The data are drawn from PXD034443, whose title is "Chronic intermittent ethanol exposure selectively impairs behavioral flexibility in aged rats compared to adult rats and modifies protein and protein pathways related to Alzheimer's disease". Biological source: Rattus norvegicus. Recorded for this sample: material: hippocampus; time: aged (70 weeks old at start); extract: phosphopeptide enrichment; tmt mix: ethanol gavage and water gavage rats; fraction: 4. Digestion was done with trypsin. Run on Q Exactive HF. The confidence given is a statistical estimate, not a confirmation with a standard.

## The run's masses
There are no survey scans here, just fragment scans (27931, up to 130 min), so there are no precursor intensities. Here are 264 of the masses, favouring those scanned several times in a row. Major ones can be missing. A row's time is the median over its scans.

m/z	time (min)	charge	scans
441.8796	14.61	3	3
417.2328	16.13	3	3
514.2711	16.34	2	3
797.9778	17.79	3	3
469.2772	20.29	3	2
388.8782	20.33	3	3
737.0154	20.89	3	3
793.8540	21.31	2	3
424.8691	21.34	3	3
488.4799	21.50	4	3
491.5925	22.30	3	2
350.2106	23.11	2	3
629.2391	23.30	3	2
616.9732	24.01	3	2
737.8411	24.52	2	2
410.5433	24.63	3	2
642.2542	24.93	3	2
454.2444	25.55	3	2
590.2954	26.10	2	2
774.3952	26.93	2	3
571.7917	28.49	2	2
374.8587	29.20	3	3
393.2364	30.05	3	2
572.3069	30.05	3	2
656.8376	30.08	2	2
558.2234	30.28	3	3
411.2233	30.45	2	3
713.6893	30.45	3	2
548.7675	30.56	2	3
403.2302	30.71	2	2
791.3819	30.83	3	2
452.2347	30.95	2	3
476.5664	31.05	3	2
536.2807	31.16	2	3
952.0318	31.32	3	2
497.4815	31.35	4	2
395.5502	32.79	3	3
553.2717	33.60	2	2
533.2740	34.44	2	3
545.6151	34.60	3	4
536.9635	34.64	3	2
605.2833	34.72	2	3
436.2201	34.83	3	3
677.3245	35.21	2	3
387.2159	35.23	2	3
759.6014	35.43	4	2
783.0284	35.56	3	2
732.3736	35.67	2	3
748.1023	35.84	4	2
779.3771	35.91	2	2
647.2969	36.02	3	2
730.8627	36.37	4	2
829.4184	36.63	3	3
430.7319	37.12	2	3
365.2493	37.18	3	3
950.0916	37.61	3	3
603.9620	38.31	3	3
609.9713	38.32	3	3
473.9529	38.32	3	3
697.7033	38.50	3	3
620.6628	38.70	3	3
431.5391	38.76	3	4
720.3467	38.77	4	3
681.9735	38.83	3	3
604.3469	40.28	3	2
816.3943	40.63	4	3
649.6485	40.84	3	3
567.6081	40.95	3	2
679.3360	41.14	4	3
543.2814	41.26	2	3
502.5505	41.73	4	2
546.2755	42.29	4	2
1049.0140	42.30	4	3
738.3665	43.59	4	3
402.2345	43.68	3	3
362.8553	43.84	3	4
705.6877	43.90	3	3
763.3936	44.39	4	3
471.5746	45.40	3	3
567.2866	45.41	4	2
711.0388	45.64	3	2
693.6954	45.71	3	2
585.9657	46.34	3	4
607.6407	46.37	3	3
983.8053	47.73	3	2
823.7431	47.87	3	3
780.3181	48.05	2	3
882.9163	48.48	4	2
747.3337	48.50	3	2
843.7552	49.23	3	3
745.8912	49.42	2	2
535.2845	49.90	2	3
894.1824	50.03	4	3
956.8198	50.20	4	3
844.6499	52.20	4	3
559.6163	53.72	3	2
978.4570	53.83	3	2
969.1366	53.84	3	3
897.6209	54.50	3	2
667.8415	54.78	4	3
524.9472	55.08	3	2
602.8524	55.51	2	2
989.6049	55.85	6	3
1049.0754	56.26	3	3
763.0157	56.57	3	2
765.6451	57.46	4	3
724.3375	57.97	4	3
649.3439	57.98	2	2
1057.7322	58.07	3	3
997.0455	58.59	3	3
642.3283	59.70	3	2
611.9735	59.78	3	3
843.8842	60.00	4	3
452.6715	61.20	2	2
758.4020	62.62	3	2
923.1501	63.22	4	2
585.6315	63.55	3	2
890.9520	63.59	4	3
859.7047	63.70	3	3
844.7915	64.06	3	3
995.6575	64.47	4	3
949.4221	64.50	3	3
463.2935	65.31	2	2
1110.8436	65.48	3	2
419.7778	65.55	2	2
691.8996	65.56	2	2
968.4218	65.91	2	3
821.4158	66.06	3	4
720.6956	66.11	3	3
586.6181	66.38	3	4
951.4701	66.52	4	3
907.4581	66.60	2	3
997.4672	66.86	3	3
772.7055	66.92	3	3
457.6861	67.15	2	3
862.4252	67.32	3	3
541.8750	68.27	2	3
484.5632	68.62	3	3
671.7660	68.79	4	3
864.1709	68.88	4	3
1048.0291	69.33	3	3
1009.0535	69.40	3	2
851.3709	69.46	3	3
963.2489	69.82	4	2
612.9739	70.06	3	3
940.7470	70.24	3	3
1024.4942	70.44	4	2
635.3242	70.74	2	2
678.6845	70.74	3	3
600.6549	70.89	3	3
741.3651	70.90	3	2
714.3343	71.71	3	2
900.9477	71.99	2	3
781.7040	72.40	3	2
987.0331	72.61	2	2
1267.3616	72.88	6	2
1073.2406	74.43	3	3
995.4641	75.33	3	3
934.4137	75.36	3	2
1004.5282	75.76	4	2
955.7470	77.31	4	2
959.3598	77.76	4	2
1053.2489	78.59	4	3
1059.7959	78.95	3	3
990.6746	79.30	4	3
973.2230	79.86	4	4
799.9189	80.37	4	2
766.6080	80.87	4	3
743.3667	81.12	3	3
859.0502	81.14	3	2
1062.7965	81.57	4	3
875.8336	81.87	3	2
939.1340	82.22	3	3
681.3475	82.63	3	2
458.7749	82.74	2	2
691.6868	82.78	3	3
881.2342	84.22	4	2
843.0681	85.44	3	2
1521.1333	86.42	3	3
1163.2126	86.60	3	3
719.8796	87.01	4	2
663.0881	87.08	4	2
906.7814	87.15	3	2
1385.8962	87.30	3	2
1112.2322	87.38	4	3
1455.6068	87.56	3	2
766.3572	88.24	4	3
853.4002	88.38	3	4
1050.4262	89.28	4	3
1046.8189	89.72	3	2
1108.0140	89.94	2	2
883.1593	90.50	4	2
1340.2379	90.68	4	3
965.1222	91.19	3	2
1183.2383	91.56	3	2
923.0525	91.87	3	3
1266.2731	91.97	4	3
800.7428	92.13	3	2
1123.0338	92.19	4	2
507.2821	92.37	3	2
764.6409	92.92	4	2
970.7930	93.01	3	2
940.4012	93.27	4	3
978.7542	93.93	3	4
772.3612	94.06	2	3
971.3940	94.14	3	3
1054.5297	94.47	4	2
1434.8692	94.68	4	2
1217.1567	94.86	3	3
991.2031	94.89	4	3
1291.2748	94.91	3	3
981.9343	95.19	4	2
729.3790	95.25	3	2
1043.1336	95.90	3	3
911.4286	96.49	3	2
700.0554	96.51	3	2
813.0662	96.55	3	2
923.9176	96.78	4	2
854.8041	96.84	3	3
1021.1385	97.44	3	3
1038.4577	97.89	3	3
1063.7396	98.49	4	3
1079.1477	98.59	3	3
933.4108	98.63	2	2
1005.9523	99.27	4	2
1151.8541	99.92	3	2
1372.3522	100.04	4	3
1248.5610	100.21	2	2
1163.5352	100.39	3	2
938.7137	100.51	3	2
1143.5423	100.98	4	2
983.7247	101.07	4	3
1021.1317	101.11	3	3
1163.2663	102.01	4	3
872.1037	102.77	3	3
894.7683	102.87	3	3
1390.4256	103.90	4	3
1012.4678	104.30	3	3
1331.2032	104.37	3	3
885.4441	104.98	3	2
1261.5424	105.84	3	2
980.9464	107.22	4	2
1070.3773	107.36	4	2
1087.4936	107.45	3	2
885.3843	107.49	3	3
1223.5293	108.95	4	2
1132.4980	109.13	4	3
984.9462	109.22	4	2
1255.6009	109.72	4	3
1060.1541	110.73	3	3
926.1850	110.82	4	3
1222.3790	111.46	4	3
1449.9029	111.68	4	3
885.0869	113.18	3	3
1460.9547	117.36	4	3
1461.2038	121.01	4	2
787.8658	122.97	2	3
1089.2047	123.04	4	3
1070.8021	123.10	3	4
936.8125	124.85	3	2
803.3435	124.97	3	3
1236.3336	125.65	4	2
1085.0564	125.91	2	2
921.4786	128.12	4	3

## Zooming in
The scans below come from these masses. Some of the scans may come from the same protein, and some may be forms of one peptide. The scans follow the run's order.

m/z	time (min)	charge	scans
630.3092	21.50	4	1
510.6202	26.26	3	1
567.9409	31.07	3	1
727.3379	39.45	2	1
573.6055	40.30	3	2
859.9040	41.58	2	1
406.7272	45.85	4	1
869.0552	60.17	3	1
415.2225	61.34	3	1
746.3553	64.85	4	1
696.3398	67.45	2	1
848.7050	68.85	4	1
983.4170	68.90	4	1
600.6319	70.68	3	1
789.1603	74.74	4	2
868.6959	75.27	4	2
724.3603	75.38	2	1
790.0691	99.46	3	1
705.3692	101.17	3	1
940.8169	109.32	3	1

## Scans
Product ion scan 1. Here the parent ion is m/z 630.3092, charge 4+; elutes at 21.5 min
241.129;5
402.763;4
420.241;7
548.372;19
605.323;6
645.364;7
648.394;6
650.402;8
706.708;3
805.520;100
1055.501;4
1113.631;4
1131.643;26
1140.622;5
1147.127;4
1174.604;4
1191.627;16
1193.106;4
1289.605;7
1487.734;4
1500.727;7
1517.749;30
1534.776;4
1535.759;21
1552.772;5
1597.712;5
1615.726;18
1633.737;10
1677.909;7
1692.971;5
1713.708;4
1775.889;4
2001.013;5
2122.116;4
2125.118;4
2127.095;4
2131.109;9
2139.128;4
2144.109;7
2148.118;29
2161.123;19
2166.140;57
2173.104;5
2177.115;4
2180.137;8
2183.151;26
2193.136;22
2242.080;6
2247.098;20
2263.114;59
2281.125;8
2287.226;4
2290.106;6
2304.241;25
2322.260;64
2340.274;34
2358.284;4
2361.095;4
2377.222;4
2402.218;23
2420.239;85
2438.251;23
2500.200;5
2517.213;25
Interpretation: (+304.21)-DRS(+79.97)PHRSS(+79.97)PNDTRPK(+304.21) (prob. 80%) / (+304.21)-DRS(+79.97)PHRS(+79.97)SPNDTRPK(+304.21) (prob. 5%)
These differ only in where the modification sits.
From: PHD finger protein 6 (Phf6, A6KUK6)
Labelled peaks (first sequence):
805.520 → y4
1131.643 → y7
548.372 → y2
1615.726 → b11-H3PO4
420.241 → b1
1677.909 → y12-H3PO4
1289.605 → b8-H3PO4
645.364 → b3-H3PO4
2001.013 → y14-H3PO4
1113.631 → y7-H2O
1775.889 → y12
1713.708 → b11

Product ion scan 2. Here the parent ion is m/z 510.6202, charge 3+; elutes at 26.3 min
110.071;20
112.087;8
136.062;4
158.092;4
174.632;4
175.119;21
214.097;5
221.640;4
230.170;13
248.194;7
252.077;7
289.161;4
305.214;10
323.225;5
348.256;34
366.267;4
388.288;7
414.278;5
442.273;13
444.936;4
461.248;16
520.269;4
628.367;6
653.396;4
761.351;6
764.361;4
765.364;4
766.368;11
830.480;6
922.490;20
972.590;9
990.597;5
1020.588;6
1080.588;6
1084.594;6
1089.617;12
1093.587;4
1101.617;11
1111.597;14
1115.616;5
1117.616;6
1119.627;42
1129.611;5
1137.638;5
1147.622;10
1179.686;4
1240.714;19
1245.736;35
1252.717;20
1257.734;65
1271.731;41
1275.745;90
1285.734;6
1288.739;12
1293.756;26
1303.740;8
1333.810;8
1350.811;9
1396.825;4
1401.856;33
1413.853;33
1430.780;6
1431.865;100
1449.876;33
Interpretation: unknown

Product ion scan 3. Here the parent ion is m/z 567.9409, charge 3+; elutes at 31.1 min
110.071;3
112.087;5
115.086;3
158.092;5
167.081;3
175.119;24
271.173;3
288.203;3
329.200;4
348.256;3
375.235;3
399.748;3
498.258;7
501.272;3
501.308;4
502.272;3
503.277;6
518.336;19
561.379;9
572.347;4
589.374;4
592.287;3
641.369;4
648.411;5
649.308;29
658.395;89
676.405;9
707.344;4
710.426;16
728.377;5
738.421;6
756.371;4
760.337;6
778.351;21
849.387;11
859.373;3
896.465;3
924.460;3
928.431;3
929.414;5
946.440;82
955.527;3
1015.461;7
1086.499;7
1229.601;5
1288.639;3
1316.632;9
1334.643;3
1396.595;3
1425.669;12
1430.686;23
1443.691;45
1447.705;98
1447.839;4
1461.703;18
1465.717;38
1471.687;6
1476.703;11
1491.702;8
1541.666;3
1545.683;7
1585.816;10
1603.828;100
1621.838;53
Interpretation: (+304.21)-GRAS(+79.97)PAEGGC(+57.02)SIR (prob. 99%)
From: Synaptosomal-associated protein 47 (Snap47, Q6P6S0)
Labelled peaks:
658.395 → b4-H3PO4
946.440 → y9
649.308 → y6
175.119 → y1
778.351 → y7
518.336 → b2
849.387 → y8
1316.632 → b11-H3PO4
561.379 → a3
1086.499 → y11-H3PO4
1015.461 → y10-H3PO4
760.337 → y7-H2O
1229.601 → b10-H3PO4
728.377 → a4
929.414 → y9-NH3
112.087 → immonium R-NH3
158.092 → y1-NH3
756.371 → b4
589.374 → b3
501.308 → b2-NH3
572.347 → b3-NH3
928.431 → y9-H2O
896.465 → a6
592.287 → y5
271.173 → y2-NH3
375.235 → y3
288.203 → y2
1396.595 → b11-H2O
955.527 → b7-H3PO4
924.460 → b6

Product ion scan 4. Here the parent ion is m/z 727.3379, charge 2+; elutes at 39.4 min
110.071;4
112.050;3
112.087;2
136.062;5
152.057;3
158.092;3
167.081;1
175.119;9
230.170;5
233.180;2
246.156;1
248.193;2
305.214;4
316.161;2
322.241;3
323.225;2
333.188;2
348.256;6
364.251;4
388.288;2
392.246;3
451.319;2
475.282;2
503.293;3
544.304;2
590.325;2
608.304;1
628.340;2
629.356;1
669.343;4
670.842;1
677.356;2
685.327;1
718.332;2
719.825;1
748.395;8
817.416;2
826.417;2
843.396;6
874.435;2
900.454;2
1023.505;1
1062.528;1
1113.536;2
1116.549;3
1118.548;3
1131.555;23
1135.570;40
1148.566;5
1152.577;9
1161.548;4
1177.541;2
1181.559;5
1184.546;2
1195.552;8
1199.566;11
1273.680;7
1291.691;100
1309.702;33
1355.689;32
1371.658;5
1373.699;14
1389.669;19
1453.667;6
Interpretation: (+304.21)-SM(+15.99)S(+79.97)ASSGLSAR (prob. 90%)
From: Serine/threonine-protein kinase MRCK alpha (Cdc42bpa, O54874)
Labelled peaks:
175.119 → y1
748.395 → y8
1453.667 → precursor
305.214 → cleaved tag
364.251 → a1
392.246 → b1
503.293 → y5
158.092 → y1-NH3
590.325 → y6
112.087 → immonium R-NH3
817.416 → y9-H3PO4
677.356 → y7
316.161 → y3-NH3
333.188 → y3
475.282 → b2-CH4SO
718.332 → precursor-H2O^2+
608.304 → b3-H3PO4
1023.505 → b8-H3PO4
246.156 → y2

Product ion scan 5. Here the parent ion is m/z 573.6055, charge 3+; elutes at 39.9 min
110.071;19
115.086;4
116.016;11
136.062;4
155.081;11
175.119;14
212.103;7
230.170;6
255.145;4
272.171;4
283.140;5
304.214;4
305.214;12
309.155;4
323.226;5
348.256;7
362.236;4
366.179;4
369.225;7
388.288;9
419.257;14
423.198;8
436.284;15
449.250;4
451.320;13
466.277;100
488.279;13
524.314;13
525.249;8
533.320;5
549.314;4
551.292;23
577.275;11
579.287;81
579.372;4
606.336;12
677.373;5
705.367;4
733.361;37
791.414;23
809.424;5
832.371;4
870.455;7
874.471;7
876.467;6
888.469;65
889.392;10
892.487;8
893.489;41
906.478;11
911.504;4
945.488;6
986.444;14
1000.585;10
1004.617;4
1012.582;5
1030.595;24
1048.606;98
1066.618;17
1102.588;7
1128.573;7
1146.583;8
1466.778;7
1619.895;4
Interpretation: (+304.21)-GGC(+57.02)PGPGGAGT(+79.97)PPPR (prob. 99%)
From: Phosphatidate cytidylyltransferase 1 (Cds1, O35052)
Labelled peaks:
466.277 → y4
579.287 → b3
888.469 → y10-H3PO4
733.361 → b5
791.414 → y9-H3PO4
551.292 → a3
175.119 → y1
419.257 → b2
986.444 → y10
606.336 → y6-H3PO4
305.214 → cleaved tag
155.081 → PG internal
889.392 → y9
212.103 → GPG internal
369.225 → y3
945.488 → y11-H3PO4
677.373 → y7-H3PO4
283.140 → PGGA internal
832.371 → y8
549.314 → y5-H3PO4
362.236 → b1
366.179 → PGPGG internal
309.155 → PGPG internal
449.250 → y4-NH3
255.145 → y2-NH3
705.367 → a5
272.171 → y2

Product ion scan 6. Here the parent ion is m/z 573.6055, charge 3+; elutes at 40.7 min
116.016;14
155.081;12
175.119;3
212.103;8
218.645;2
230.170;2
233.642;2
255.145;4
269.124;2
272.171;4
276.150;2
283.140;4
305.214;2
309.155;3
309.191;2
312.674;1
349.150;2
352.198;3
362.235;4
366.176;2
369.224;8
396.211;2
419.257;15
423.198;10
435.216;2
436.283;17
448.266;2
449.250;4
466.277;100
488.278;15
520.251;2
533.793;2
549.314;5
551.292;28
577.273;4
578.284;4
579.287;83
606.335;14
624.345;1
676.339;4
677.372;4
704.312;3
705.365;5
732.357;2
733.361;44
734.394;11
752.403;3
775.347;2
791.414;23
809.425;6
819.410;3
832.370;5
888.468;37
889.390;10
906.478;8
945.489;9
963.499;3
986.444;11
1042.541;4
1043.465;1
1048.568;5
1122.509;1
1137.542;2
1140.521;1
Same precursor as scan 5. Recurring here: scan 5's b5, y1, y2, y3, y4, y8, y9 and y10.
Interpretation: (+304.21)-GGC(+57.02)PGPGGAGT(+79.97)PPPR (prob. 99%)
From: Phosphatidate cytidylyltransferase 1 (Cds1, O35052)
Labelled peaks:
466.277 → y4
579.287 → b3
733.361 → b5
888.468 → y10-H3PO4
551.292 → a3
791.414 → y9-H3PO4
419.257 → b2
606.335 → y6-H3PO4
155.081 → PG internal
986.444 → y10
734.394 → y8-H3PO4
889.390 → y9
945.489 → y11-H3PO4
369.224 → y3
212.103 → GPG internal
705.365 → a5
549.314 → y5-H3PO4
832.370 → y8
677.372 → y7-H3PO4
362.235 → b1
272.171 → y2
283.140 → PGGA internal
255.145 → y2-NH3
449.250 → y4-NH3
676.339 → b4
1042.541 → y12-H3PO4
309.155 → PGPG internal
175.119 → y1
704.312 → y6
352.198 → y3-NH3
775.347 → y7
233.642 → y4^2+
366.176 → PGPGG internal
396.211 → y9-H3PO4^2+
269.124 → GPGG internal
305.214 → cleaved tag
448.266 → y4-H2O
1140.521 → y12
1043.465 → y11
1122.509 → y12-H2O

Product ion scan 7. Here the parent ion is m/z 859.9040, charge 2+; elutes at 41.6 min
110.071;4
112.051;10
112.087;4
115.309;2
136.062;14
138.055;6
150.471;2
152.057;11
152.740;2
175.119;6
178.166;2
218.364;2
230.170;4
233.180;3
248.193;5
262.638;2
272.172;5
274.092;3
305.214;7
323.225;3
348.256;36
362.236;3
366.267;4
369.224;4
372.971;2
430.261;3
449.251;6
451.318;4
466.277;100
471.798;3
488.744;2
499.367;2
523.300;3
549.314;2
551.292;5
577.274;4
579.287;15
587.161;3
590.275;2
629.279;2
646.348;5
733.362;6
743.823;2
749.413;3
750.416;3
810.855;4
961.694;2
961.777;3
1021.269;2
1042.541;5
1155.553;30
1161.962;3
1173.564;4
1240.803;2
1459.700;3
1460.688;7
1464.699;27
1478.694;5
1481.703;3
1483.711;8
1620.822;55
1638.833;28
The same neutral mass as scan 5, at another charge, but 2 min later. Shared peaks include scan 5's b1, b3, b5, y1, y2, y3 and y4.
Interpretation: (+304.21)-GGC(+57.02)PGPGGAGT(+79.97)PPPR (prob. 99%)
From: Phosphatidate cytidylyltransferase 1 (Cds1, O35052)
Labelled peaks:
466.277 → y4
1155.553 → b11-H3PO4
579.287 → b3
305.214 → cleaved tag
733.362 → b5
175.119 → y1
449.251 → y4-NH3
551.292 → a3
1042.541 → y12-H3PO4
272.172 → y2
369.224 → y3
112.087 → immonium R-NH3
362.236 → b1
629.279 → y5-H2O
549.314 → y5-H3PO4

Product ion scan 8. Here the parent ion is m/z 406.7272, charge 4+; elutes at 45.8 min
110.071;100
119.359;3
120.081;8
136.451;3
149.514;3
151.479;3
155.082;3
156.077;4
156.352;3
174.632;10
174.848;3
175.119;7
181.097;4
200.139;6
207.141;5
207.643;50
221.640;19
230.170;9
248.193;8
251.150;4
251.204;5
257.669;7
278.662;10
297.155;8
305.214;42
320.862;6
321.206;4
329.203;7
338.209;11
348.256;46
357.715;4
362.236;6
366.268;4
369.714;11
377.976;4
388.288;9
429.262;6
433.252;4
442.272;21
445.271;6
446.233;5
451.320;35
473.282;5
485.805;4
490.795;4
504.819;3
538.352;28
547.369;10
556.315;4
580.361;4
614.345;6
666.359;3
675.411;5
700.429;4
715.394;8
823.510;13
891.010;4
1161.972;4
Interpretation: (+304.21)-HNLS(+79.97)LHSK(+304.21) (prob. 99%)
From: Forkhead box protein O1 (Foxo1, G3V7R4)
Labelled peaks:
110.071 → immonium H
305.214 → cleaved tag
451.320 → y1
538.352 → y2
442.272 → b1
221.640 → b1^2+
369.714 → b4-H3PO4^2+
338.209 → y3^2+
278.662 → b2^2+
329.203 → y3-H2O^2+
429.262 → y5-H3PO4^2+
675.411 → y3
556.315 → b2
251.150 → LH internal
485.805 → y6-H3PO4^2+

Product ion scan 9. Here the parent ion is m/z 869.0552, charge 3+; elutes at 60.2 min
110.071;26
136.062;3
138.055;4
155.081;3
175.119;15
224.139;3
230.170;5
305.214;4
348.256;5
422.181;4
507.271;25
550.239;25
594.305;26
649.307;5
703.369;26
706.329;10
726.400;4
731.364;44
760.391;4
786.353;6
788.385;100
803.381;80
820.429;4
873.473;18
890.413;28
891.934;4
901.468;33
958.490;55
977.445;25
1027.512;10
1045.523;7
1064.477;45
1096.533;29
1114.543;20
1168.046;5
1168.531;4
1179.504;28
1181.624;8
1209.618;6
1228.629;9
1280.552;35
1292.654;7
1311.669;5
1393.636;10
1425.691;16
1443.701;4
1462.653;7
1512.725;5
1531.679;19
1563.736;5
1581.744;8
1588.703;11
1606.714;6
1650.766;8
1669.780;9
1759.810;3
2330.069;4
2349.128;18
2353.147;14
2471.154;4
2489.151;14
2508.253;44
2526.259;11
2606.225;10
Interpretation: (+304.21)-SDSHGLGSS(+79.97)LTDSSSPGVGASC(+57.02)R (prob. 98%)
From: SLIT-ROBO Rho GTPase-activating protein 2 (Srgap2, D4A208)
Labelled peaks:
788.385 → b5
803.381 → y8
958.490 → b7
1064.477 → y11
731.364 → b4
1280.552 → y13
901.468 → b6
890.413 → y9
1179.504 → y12
703.369 → a4
594.305 → b3
110.071 → immonium H
507.271 → b2
977.445 → y10
550.239 → y5
1114.543 → b9-H3PO4
873.473 → a6
175.119 → y1
1027.512 → b8-H2O
706.329 → y7
1393.636 → y14
1045.523 → b8
1462.653 → y15-H3PO4
786.353 → y8-NH3
1606.714 → y17-H3PO4
649.307 → y6
760.391 → a5
305.214 → cleaved tag
422.181 → y3
1443.701 → b12-H3PO4
155.081 → PG internal

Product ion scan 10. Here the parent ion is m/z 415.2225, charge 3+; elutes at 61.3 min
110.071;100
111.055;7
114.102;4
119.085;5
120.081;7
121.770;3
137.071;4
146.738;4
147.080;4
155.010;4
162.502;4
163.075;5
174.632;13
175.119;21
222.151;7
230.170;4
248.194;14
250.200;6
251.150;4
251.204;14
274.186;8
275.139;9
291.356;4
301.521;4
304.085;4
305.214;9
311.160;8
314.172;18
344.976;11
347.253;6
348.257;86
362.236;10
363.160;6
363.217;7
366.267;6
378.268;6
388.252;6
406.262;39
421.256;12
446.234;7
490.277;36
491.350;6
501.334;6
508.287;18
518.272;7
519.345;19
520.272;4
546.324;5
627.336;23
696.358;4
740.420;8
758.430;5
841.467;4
Interpretation: (+304.21)-TLHS(+79.97)FVR (prob. 98%)
From: Kinase suppressor of ras 1 (Ksr1, A0A8I6AAT0)
Labelled peaks:
110.071 → immonium H
406.262 → b1
490.277 → y4-H3PO4
627.336 → y5-H3PO4
175.119 → y1
519.345 → b2
314.172 → y5-H3PO4^2+
421.256 → y3
305.214 → cleaved tag
274.186 → y2
740.420 → y6-H3PO4
120.081 → immonium F
363.217 → b4-H3PO4^2+
491.350 → a2
501.334 → b2-H2O
363.160 → y5^2+
378.268 → a1
251.150 → LH internal

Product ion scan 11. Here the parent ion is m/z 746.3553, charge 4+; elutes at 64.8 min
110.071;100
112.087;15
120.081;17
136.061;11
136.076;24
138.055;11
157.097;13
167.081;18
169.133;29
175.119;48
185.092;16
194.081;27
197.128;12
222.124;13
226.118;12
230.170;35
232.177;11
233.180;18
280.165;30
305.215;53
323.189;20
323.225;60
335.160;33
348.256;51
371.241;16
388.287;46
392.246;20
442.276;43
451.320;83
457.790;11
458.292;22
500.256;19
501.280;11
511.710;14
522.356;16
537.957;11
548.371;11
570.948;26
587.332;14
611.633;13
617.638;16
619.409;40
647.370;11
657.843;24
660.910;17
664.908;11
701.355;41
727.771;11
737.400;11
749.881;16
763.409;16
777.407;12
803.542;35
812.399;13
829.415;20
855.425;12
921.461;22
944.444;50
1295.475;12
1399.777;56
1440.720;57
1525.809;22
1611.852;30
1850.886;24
Interpretation: (+304.21)-RQPMPSPSEGS(+79.97)LSSGGVDQGSDAPVR (prob. 55%) / (+304.21)-RQPMPSPSEGSLS(+79.97)SGGVDQGSDAPVR (prob. 15%) / (+304.21)-RQPMPSPSEGSLSS(+79.97)GGVDQGSDAPVR (prob. 10%) / (+304.21)-RQPMPS(+79.97)PSEGSLSSGGVDQGSDAPVR (prob. 5%) / something unlisted (prob. 15%)
These differ only in where the modification sits.
From: Serine/threonine-protein kinase MRCK alpha (Cdc42bpa, O54874)
Labelled peaks (first sequence):
1440.720 → b11-H3PO4
305.215 → cleaved tag
944.444 → y9
175.119 → y1
442.276 → y4
701.355 → y7
657.843 → b9^2+
921.461 → b16-H3PO4^2+
829.415 → y8
371.241 → y3
112.087 → immonium R-NH3
777.407 → b12-H3PO4^2+
501.280 → b6^2+

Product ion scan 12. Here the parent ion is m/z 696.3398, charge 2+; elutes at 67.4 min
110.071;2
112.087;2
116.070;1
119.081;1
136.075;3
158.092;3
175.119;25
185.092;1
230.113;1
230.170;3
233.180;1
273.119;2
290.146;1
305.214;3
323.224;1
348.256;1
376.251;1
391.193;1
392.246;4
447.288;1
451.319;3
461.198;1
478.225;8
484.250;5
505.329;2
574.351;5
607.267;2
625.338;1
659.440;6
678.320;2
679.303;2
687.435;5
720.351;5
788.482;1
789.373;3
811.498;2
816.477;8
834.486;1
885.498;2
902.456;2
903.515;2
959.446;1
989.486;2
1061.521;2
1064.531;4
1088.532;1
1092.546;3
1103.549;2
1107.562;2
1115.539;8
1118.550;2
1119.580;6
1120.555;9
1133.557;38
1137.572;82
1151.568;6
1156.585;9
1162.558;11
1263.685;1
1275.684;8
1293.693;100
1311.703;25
Interpretation: (+304.21)-SLS(+79.97)LESTDR (prob. 99%)
From: Serine/threonine-protein kinase MRCK alpha (Cdc42bpa, O54874)
Labelled peaks:
175.119 → y1
478.225 → y4
816.477 → b5-H3PO4
1119.580 → b8-H3PO4
720.351 → y6
687.435 → b4-H3PO4
574.351 → b3-H3PO4
392.246 → b1
789.373 → y7-H3PO4
305.214 → cleaved tag
158.092 → y1-NH3
902.456 → y8-H3PO4
607.267 → y5
273.119 → y2-NH3
112.087 → immonium R-NH3
505.329 → b2
903.515 → b6-H3PO4
290.146 → y2
391.193 → y3
461.198 → y4-NH3

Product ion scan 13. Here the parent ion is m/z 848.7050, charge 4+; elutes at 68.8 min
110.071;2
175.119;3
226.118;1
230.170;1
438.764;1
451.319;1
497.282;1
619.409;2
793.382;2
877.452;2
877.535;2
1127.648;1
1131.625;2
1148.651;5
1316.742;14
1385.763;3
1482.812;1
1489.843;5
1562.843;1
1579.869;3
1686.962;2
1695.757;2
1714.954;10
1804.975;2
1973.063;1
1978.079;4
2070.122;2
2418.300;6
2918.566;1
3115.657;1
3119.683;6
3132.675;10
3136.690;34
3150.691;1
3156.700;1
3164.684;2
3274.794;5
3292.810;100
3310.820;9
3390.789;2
Interpretation: (+304.21)-AATATRPPGPPPAPQPPS(+79.97)PAPSSPPRPALAR (prob. 90%)
From: AKT1 substrate 1 (Proline-rich) (Predicted), isoform CRA_e (Akt1s1_predicted, A6JAT0)
Labelled peaks:
1316.742 → y13
1714.954 → b15
3119.683 → b30-H3PO4
2418.300 → y25-H3PO4
1489.843 → b13
1148.651 → y11
1978.079 → b18-H3PO4
1579.869 → y16-H3PO4
1385.763 → y14-H3PO4
175.119 → y1
1686.962 → a15
877.535 → y8
1804.975 → y18-H3PO4
2070.122 → y21-H3PO4
1131.625 → y11-NH3
1127.648 → b9
2918.566 → y30-H3PO4
438.764 → b6^2+
1482.812 → y15-H3PO4
1973.063 → y20-H3PO4

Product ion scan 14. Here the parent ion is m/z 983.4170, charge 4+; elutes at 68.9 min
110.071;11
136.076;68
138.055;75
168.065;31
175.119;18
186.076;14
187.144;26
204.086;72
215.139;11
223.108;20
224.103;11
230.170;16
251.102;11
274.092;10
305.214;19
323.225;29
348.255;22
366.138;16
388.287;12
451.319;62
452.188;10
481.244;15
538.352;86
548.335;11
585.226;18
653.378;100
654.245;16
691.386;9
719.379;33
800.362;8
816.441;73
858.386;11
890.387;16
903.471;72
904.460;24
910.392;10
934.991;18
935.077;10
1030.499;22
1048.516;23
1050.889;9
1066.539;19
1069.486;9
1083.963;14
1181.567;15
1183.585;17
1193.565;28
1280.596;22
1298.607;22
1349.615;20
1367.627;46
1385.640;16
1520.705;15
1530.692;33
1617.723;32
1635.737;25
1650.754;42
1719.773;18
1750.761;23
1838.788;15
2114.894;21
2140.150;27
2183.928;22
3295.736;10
Interpretation: (+304.21)-GYGHGQGSYSSYSNSYNS(+79.97)PGGGGGSDYSYDSK(+304.21) (prob. 75%) / (+304.21)-GYGHGQGSYSSYSNS(+79.97)YNSPGGGGGSDYSYDSK(+304.21) (prob. 20%)
These differ only in where the modification sits.
From: Interleukin enhancer-binding factor 3 (Ilf3, Q9JIL3)
Labelled peaks (first sequence):
653.378 → y3
538.352 → y2
816.441 → y4
903.471 → y5
136.076 → immonium Y
451.319 → y1
1367.627 → b11-H2O
1650.754 → y14
719.379 → b4
1530.692 → b12-H2O
1617.723 → b13-H2O
1193.565 → b9-H2O
1635.737 → b13
904.460 → b6
1048.516 → b8
1280.596 → b10-H2O
1298.607 → b10
1030.499 → b8-H2O
223.108 → SY-CO internal
305.214 → cleaved tag
1066.539 → y6
1719.773 → y15-H3PO4
1385.640 → b11
481.244 → b7^2+
1181.567 → y7
110.071 → immonium H
251.102 → SY internal
910.392 → b15-NH3^2+
691.386 → a4

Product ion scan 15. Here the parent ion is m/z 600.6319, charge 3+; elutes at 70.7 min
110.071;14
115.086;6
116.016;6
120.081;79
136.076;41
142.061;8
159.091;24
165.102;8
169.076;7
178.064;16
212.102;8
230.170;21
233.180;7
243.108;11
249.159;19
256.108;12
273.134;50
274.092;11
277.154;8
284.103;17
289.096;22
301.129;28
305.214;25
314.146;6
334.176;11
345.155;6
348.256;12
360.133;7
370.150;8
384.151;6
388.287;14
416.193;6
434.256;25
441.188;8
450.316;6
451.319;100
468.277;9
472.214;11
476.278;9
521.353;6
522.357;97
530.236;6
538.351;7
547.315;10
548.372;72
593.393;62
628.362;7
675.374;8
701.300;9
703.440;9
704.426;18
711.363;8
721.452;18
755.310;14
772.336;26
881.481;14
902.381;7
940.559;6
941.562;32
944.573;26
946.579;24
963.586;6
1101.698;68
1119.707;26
Interpretation: NWSAAGNAFC(+57.02)QAAK(+304.21) (prob. 99%)
From: Beta-soluble NSF attachment protein (Napb, P85969)
Labelled peaks:
451.319 → y1
522.357 → y2
120.081 → immonium F
593.393 → y3
273.134 → a2
301.129 → b2
772.336 → b8
305.214 → cleaved tag
159.091 → immonium W
289.096 → C(+57.02)Q internal
721.452 → y4
704.426 → y4-NH3
284.103 → b2-NH3
881.481 → y5
755.310 → b8-NH3
243.108 → AGN internal
701.300 → b7
703.440 → y4-H2O
441.188 → b4-H2O
370.150 → b3-H2O
360.133 → C(+57.02)QA internal
902.381 → b9-NH3
314.146 → AAGN internal
345.155 → WSA internal
416.193 → WSAA internal
530.236 → b5

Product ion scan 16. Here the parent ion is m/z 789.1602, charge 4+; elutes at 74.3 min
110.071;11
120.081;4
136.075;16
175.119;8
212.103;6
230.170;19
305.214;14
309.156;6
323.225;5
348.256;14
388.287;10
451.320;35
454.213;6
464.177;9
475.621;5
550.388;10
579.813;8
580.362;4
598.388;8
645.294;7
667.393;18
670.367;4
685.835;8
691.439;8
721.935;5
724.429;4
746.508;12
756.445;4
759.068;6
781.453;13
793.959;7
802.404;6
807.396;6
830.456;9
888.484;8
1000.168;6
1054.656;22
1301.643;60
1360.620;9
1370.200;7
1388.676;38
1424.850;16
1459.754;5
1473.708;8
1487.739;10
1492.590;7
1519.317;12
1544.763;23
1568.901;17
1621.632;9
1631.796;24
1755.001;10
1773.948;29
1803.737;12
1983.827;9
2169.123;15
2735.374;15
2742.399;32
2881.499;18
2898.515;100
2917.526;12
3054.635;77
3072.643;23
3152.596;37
Interpretation: (+304.21)-RAETFGGYDSVGSPNK(+304.21)GGS(+79.97)FK(+304.21) (prob. 85%) / (+304.21)-RAETFGGYDSVGS(+79.97)PNK(+304.21)GGSFK(+304.21) (prob. 5%)
These differ only in where the modification sits.
From: Rho/Rac guanine nucleotide exchange factor 18 (Arhgef18, A0A8I5ZLL3)
Labelled peaks (first sequence):
1301.643 → b9
1388.676 → b10
451.320 → y1
1631.796 → b13
1544.763 → b12
1568.901 → y10-H3PO4
1424.850 → y8-H3PO4
136.075 → immonium Y
305.214 → cleaved tag
781.453 → y5-H3PO4
1487.739 → b11
1755.001 → y12-H3PO4
598.388 → y2
685.835 → b10-H2O^2+
807.396 → b13-H2O^2+
759.068 → b16^3+
1459.754 → a11
756.445 → y9-H3PO4^2+
724.429 → y4-H3PO4
120.081 → immonium F

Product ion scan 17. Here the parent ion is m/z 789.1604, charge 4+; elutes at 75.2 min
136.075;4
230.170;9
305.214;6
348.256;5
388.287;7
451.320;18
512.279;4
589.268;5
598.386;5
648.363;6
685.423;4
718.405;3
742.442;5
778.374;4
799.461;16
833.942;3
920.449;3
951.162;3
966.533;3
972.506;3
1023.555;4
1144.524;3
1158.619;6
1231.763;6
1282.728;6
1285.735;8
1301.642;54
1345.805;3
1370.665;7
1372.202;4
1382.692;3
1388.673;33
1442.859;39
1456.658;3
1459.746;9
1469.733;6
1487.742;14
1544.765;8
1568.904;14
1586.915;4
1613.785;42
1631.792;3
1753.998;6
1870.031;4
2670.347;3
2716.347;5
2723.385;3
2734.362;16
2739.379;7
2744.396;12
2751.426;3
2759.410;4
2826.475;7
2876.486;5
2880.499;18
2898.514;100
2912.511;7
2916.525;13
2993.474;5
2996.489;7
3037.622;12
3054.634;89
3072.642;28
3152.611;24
The same precursor as scan 16. A modification may sit on another residue here, which would move the fragments between the two sites. The peaks in common include that scan's b9, b10, b11, b12, y1 and y2.
Interpretation: (+304.21)-RAETFGGYDSVGS(+79.97)PNK(+304.21)GGSFK(+304.21) (prob. 99%)
From: Rho/Rac guanine nucleotide exchange factor 18 (Arhgef18, A0A8I5ZLL3)
Labelled peaks:
1301.642 → b9
1613.785 → b13-H3PO4
1442.859 → y8
1388.673 → b10
451.320 → y1
799.461 → y5
1487.742 → b11
1568.904 → y10-H3PO4
1459.746 → a11
1544.765 → b12
1370.665 → b10-H2O
305.214 → cleaved tag
1231.763 → y6
1469.733 → b11-H2O
742.442 → y4
598.386 → y2
136.075 → immonium Y
1870.031 → y13-H3PO4
685.423 → y3
1023.555 → b7
512.279 → b7^2+
1345.805 → y7
966.533 → b6
833.942 → y10^2+

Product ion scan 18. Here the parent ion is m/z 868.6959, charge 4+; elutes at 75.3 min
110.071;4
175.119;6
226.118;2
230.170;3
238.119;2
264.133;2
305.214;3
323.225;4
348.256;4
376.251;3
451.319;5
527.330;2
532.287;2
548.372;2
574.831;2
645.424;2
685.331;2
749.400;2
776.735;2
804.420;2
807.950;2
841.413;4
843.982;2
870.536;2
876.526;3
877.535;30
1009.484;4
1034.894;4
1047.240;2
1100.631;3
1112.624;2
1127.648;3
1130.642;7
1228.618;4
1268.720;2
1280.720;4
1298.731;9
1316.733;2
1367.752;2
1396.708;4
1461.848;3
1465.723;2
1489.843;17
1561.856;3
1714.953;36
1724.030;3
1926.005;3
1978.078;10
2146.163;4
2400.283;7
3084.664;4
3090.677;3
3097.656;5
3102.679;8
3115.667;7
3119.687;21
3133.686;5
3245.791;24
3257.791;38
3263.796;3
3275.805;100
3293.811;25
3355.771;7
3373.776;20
Compared with scan 13, this peptide measures about 79.96 Da heavier. The peaks in common include that scan's b9, b13, b15, y1 and y8. Shifted by that mass: that scan's y11 to 1228.618, y13 to 1396.708.
Interpretation: (+304.21)-AATATRPPGPPPAPQPPS(+79.97)PAPSS(+79.97)PPRPALAR (prob. 75%) / (+304.21)-AATATRPPGPPPAPQPPS(+79.97)PAPS(+79.97)SPPRPALAR (prob. 15%)
These differ only in where the modification sits.
From: AKT1 substrate 1 (Proline-rich) (Predicted), isoform CRA_e (Akt1s1_predicted, A6JAT0)
Labelled peaks (first sequence):
1714.953 → b15
877.535 → y8
1489.843 → b13
1978.078 → b18-H3PO4
1298.731 → y13-H3PO4
1130.642 → y11-H3PO4
175.119 → y1
1228.618 → y11
1396.708 → y13
2146.163 → b20-H3PO4
348.256 → a1
876.526 → b6
1127.648 → b9
305.214 → cleaved tag
1461.848 → a13
376.251 → b1
527.330 → y5
1465.723 → y14-H3PO4
685.331 → y19^3+

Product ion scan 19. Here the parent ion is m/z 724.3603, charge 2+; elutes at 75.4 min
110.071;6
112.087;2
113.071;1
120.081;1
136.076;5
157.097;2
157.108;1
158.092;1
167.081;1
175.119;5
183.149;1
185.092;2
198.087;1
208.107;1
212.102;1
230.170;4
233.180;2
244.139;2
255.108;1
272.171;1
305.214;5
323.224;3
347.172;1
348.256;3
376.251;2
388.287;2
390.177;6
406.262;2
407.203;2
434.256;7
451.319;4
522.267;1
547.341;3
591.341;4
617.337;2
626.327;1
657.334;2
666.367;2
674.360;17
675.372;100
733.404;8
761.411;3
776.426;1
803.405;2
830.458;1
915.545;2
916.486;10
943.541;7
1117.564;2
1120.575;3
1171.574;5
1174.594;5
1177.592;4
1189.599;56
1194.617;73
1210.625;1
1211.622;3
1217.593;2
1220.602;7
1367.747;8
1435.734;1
Interpretation: (+304.21)-ELEGPIYS(+79.97)R (prob. 99%)
From: SLIT-ROBO Rho GTPase-activating protein 2 (Srgap2, D4A208)
Labelled peaks:
675.372 → precursor-H3PO4^2+
674.360 → y6-H3PO4
916.486 → y8-H3PO4
733.404 → b4
943.541 → b6
434.256 → b1
175.119 → y1
305.214 → cleaved tag
136.076 → immonium Y
547.341 → b2
803.405 → y7-H3PO4
915.545 → a6
406.262 → a1
407.203 → y3-H3PO4
244.139 → y2-H3PO4
112.087 → immonium R-NH3
617.337 → y5-H3PO4
830.458 → b5
158.092 → y1-NH3
157.108 → y1-H2O

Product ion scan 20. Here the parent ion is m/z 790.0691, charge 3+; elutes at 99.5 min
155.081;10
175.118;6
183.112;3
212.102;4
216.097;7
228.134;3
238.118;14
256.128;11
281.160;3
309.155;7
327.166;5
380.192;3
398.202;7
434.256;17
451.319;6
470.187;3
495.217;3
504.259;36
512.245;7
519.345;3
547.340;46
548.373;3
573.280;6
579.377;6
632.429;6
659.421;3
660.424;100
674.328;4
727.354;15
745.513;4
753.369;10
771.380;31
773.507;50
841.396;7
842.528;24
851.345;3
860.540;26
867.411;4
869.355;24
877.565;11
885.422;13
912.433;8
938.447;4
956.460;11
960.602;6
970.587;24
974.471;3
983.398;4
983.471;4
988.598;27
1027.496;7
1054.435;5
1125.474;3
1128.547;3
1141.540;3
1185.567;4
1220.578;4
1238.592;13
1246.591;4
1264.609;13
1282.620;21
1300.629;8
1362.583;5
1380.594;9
Interpretation: (+304.21)-ELLLSQPGTAANPTS(+79.97)PMTR (prob. 98%)
From: Synaptosomal-associated protein 47 (Snap47, Q6P6S0)
Labelled peaks:
660.424 → b3
773.507 → b4
547.340 → b2
504.259 → y4
771.380 → y7-H3PO4
988.598 → b6
860.540 → b5
842.528 → b5-H2O
869.355 → y7
970.587 → b6-H2O
1282.620 → y13-H3PO4
434.256 → b1
238.118 → PGT-H2O internal
885.422 → y8-H3PO4
956.460 → y9-H3PO4
256.128 → PGT internal
155.081 → PG internal
1380.594 → y13
398.202 → PGTAA internal
216.097 → SQ internal
1027.496 → y10-H3PO4
512.245 → PGTAAN internal
632.429 → a3
573.280 → y5-H3PO4
960.602 → a6
175.118 → y1
1054.435 → y9
327.166 → PGTA internal
1362.583 → y13-H2O
212.102 → NP internal
983.398 → y8
1185.567 → y12-H3PO4
674.328 → y6-H3PO4
745.513 → a4
519.345 → a2
1125.474 → y10
851.345 → y7-H2O
1128.547 → y11-H3PO4

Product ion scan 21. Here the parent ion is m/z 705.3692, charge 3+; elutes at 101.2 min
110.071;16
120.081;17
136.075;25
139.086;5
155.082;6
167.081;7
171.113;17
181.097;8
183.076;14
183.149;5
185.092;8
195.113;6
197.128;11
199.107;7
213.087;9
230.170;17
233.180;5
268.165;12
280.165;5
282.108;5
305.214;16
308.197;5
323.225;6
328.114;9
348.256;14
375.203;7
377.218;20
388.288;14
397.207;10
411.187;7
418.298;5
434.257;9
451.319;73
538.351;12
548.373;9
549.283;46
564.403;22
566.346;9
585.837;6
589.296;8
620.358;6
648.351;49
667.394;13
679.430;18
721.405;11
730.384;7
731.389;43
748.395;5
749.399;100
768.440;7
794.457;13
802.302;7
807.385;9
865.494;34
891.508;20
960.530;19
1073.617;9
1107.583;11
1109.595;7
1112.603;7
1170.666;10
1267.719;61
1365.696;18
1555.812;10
Interpretation: (+304.21)-EDVTPPLS(+79.97)PDDLK(+304.21) (prob. 99%)
From: Microtubule crosslinking factor 1 (Mtcl1, A0A8I6AVZ7)
Labelled peaks:
749.399 → b4
451.319 → y1
1267.719 → y9-H3PO4
648.351 → b3
549.283 → b2
731.389 → b4-H2O
564.403 → y2
891.508 → y5
960.530 → y6-H3PO4
1365.696 → y9
679.430 → y3
171.113 → TP-CO internal
305.214 → cleaved tag
794.457 → y4
721.405 → a4
1170.666 → y8-H3PO4
328.114 → PDD internal
1073.617 → y7-H3PO4
213.087 → PD internal
434.257 → b1
181.097 → TP-H2O internal
185.092 → PD-CO internal
199.107 → TP internal
195.113 → PP internal
620.358 → a3
585.837 → y8-H3PO4^2+
308.197 → PPL internal

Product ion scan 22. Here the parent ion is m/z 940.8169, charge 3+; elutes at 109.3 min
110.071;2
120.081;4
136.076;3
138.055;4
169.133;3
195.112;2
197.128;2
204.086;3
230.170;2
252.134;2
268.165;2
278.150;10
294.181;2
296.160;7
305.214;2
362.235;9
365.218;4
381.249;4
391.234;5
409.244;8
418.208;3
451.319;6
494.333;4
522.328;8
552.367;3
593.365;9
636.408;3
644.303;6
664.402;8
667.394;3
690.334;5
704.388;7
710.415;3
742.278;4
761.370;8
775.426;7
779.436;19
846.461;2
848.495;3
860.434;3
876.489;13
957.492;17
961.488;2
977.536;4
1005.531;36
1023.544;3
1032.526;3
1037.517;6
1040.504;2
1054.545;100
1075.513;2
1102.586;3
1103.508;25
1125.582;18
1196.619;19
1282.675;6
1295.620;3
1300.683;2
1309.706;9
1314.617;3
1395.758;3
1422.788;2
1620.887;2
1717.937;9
Interpretation: (+304.21)-GPPPGS(+79.97)PEPPTLLAAPPVAGAC(+57.02)LGGR (prob. 99%)
From: Microtubule crosslinking factor 1 (Mtcl1, A0A8I6AVZ7)
Labelled peaks:
1054.545 → y11
1005.531 → b8-H3PO4
1103.508 → b8
779.436 → b6-H3PO4
1196.619 → y13
1125.582 → y12
957.492 → y10
876.489 → b7-H3PO4
278.150 → PPT-H2O internal
1717.937 → y18
1309.706 → y14
593.365 → PPTLLA internal
362.235 → b1
522.328 → PPTLL internal
761.370 → y8
409.244 → PPTL internal
296.160 → PPT internal
1037.517 → y11-NH3
690.334 → y7
365.218 → APPV internal
1102.586 → b9-H3PO4
860.434 → y9
169.133 → PV-CO internal
710.415 → b5
305.214 → cleaved tag
294.181 → PPV internal
1075.513 → a8
1300.683 → b11-H3PO4
195.112 → PP internal
268.165 → PVA internal
252.134 → PPG internal
1422.788 → y15
197.128 → PV internal
1620.887 → y17

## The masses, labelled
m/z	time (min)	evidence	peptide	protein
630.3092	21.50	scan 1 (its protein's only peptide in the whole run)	(+304.21)-DRS(+79.97)PHRSS(+79.97)PNDTRPK(+304.21) (site uncertain)	Phf6 (rests on one peptide)
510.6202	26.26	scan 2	unassigned	-
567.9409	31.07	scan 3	(+304.21)-GRAS(+79.97)PAEGGC(+57.02)SIR	Snap47
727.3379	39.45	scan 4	(+304.21)-SM(+15.99)S(+79.97)ASSGLSAR	Cdc42bpa
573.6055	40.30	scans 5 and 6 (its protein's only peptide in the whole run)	(+304.21)-GGC(+57.02)PGPGGAGT(+79.97)PPPR	Cds1 (rests on one peptide)
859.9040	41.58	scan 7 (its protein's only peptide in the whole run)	(+304.21)-GGC(+57.02)PGPGGAGT(+79.97)PPPR	Cds1 (rests on one peptide)
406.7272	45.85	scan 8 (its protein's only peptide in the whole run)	(+304.21)-HNLS(+79.97)LHSK(+304.21)	Foxo1 (rests on one peptide)
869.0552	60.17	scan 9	(+304.21)-SDSHGLGSS(+79.97)LTDSSSPGVGASC(+57.02)R	Srgap2
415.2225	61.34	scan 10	(+304.21)-TLHS(+79.97)FVR	Ksr1
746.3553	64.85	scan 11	(+304.21)-RQPMPSPSEGS(+79.97)LSSGGVDQGSDAPVR (site uncertain)	Cdc42bpa
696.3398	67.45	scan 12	(+304.21)-SLS(+79.97)LESTDR	Cdc42bpa
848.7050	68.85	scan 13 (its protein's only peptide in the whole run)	(+304.21)-AATATRPPGPPPAPQPPS(+79.97)PAPSSPPRPALAR	AKT1 substrate 1 (Proline-rich) (Predicted), isoform CRA_e (A6JAT0) (rests on one peptide)
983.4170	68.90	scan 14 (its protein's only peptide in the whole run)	(+304.21)-GYGHGQGSYSSYSNSYNS(+79.97)PGGGGGSDYSYDSK(+304.21) (site uncertain)	Ilf3 (rests on one peptide)
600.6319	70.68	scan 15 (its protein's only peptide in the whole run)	NWSAAGNAFC(+57.02)QAAK(+304.21)	Napb (rests on one peptide)
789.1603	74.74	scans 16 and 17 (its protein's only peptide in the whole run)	(+304.21)-RAETFGGYDSVGS(+79.97)PNK(+304.21)GGSFK(+304.21)	Arhgef18 (rests on one peptide)
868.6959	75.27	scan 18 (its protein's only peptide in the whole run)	(+304.21)-AATATRPPGPPPAPQPPS(+79.97)PAPSS(+79.97)PPRPALAR (site uncertain)	AKT1 substrate 1 (Proline-rich) (Predicted), isoform CRA_e (A6JAT0) (rests on one peptide)
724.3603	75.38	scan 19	(+304.21)-ELEGPIYS(+79.97)R	Srgap2
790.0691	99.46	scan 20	(+304.21)-ELLLSQPGTAANPTS(+79.97)PMTR	Snap47
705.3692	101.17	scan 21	(+304.21)-EDVTPPLS(+79.97)PDDLK(+304.21)	Mtcl1
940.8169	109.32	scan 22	(+304.21)-GPPPGS(+79.97)PEPPTLLAAPPVAGAC(+57.02)LGGR	Mtcl1

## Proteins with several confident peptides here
- Scans 3 and 20: 2 peptides of Synaptosomal-associated protein 47 (Snap47, Q6P6S0). These scans cover residues 100-118 and 315-327 of its 419 residues.
- Scans 4, 11 and 12: 3 peptides of Serine/threonine-protein kinase MRCK alpha (Cdc42bpa, O54874). These scans cover residues 1627-1637, 1659-1684 and 1719-1727 of its 1732 residues.
- Scans 9 and 19: 2 peptides of SLIT-ROBO Rho GTPase-activating protein 2 (Srgap2, D4A208). These scans cover residues 684-692 and 852-874 of its 1071 residues.
- Scans 21 and 22: 2 peptides of Microtubule crosslinking factor 1 (Mtcl1, A0A8I6AVZ7). These scans cover residues 250-275 and 1438-1450 of its 1983 residues.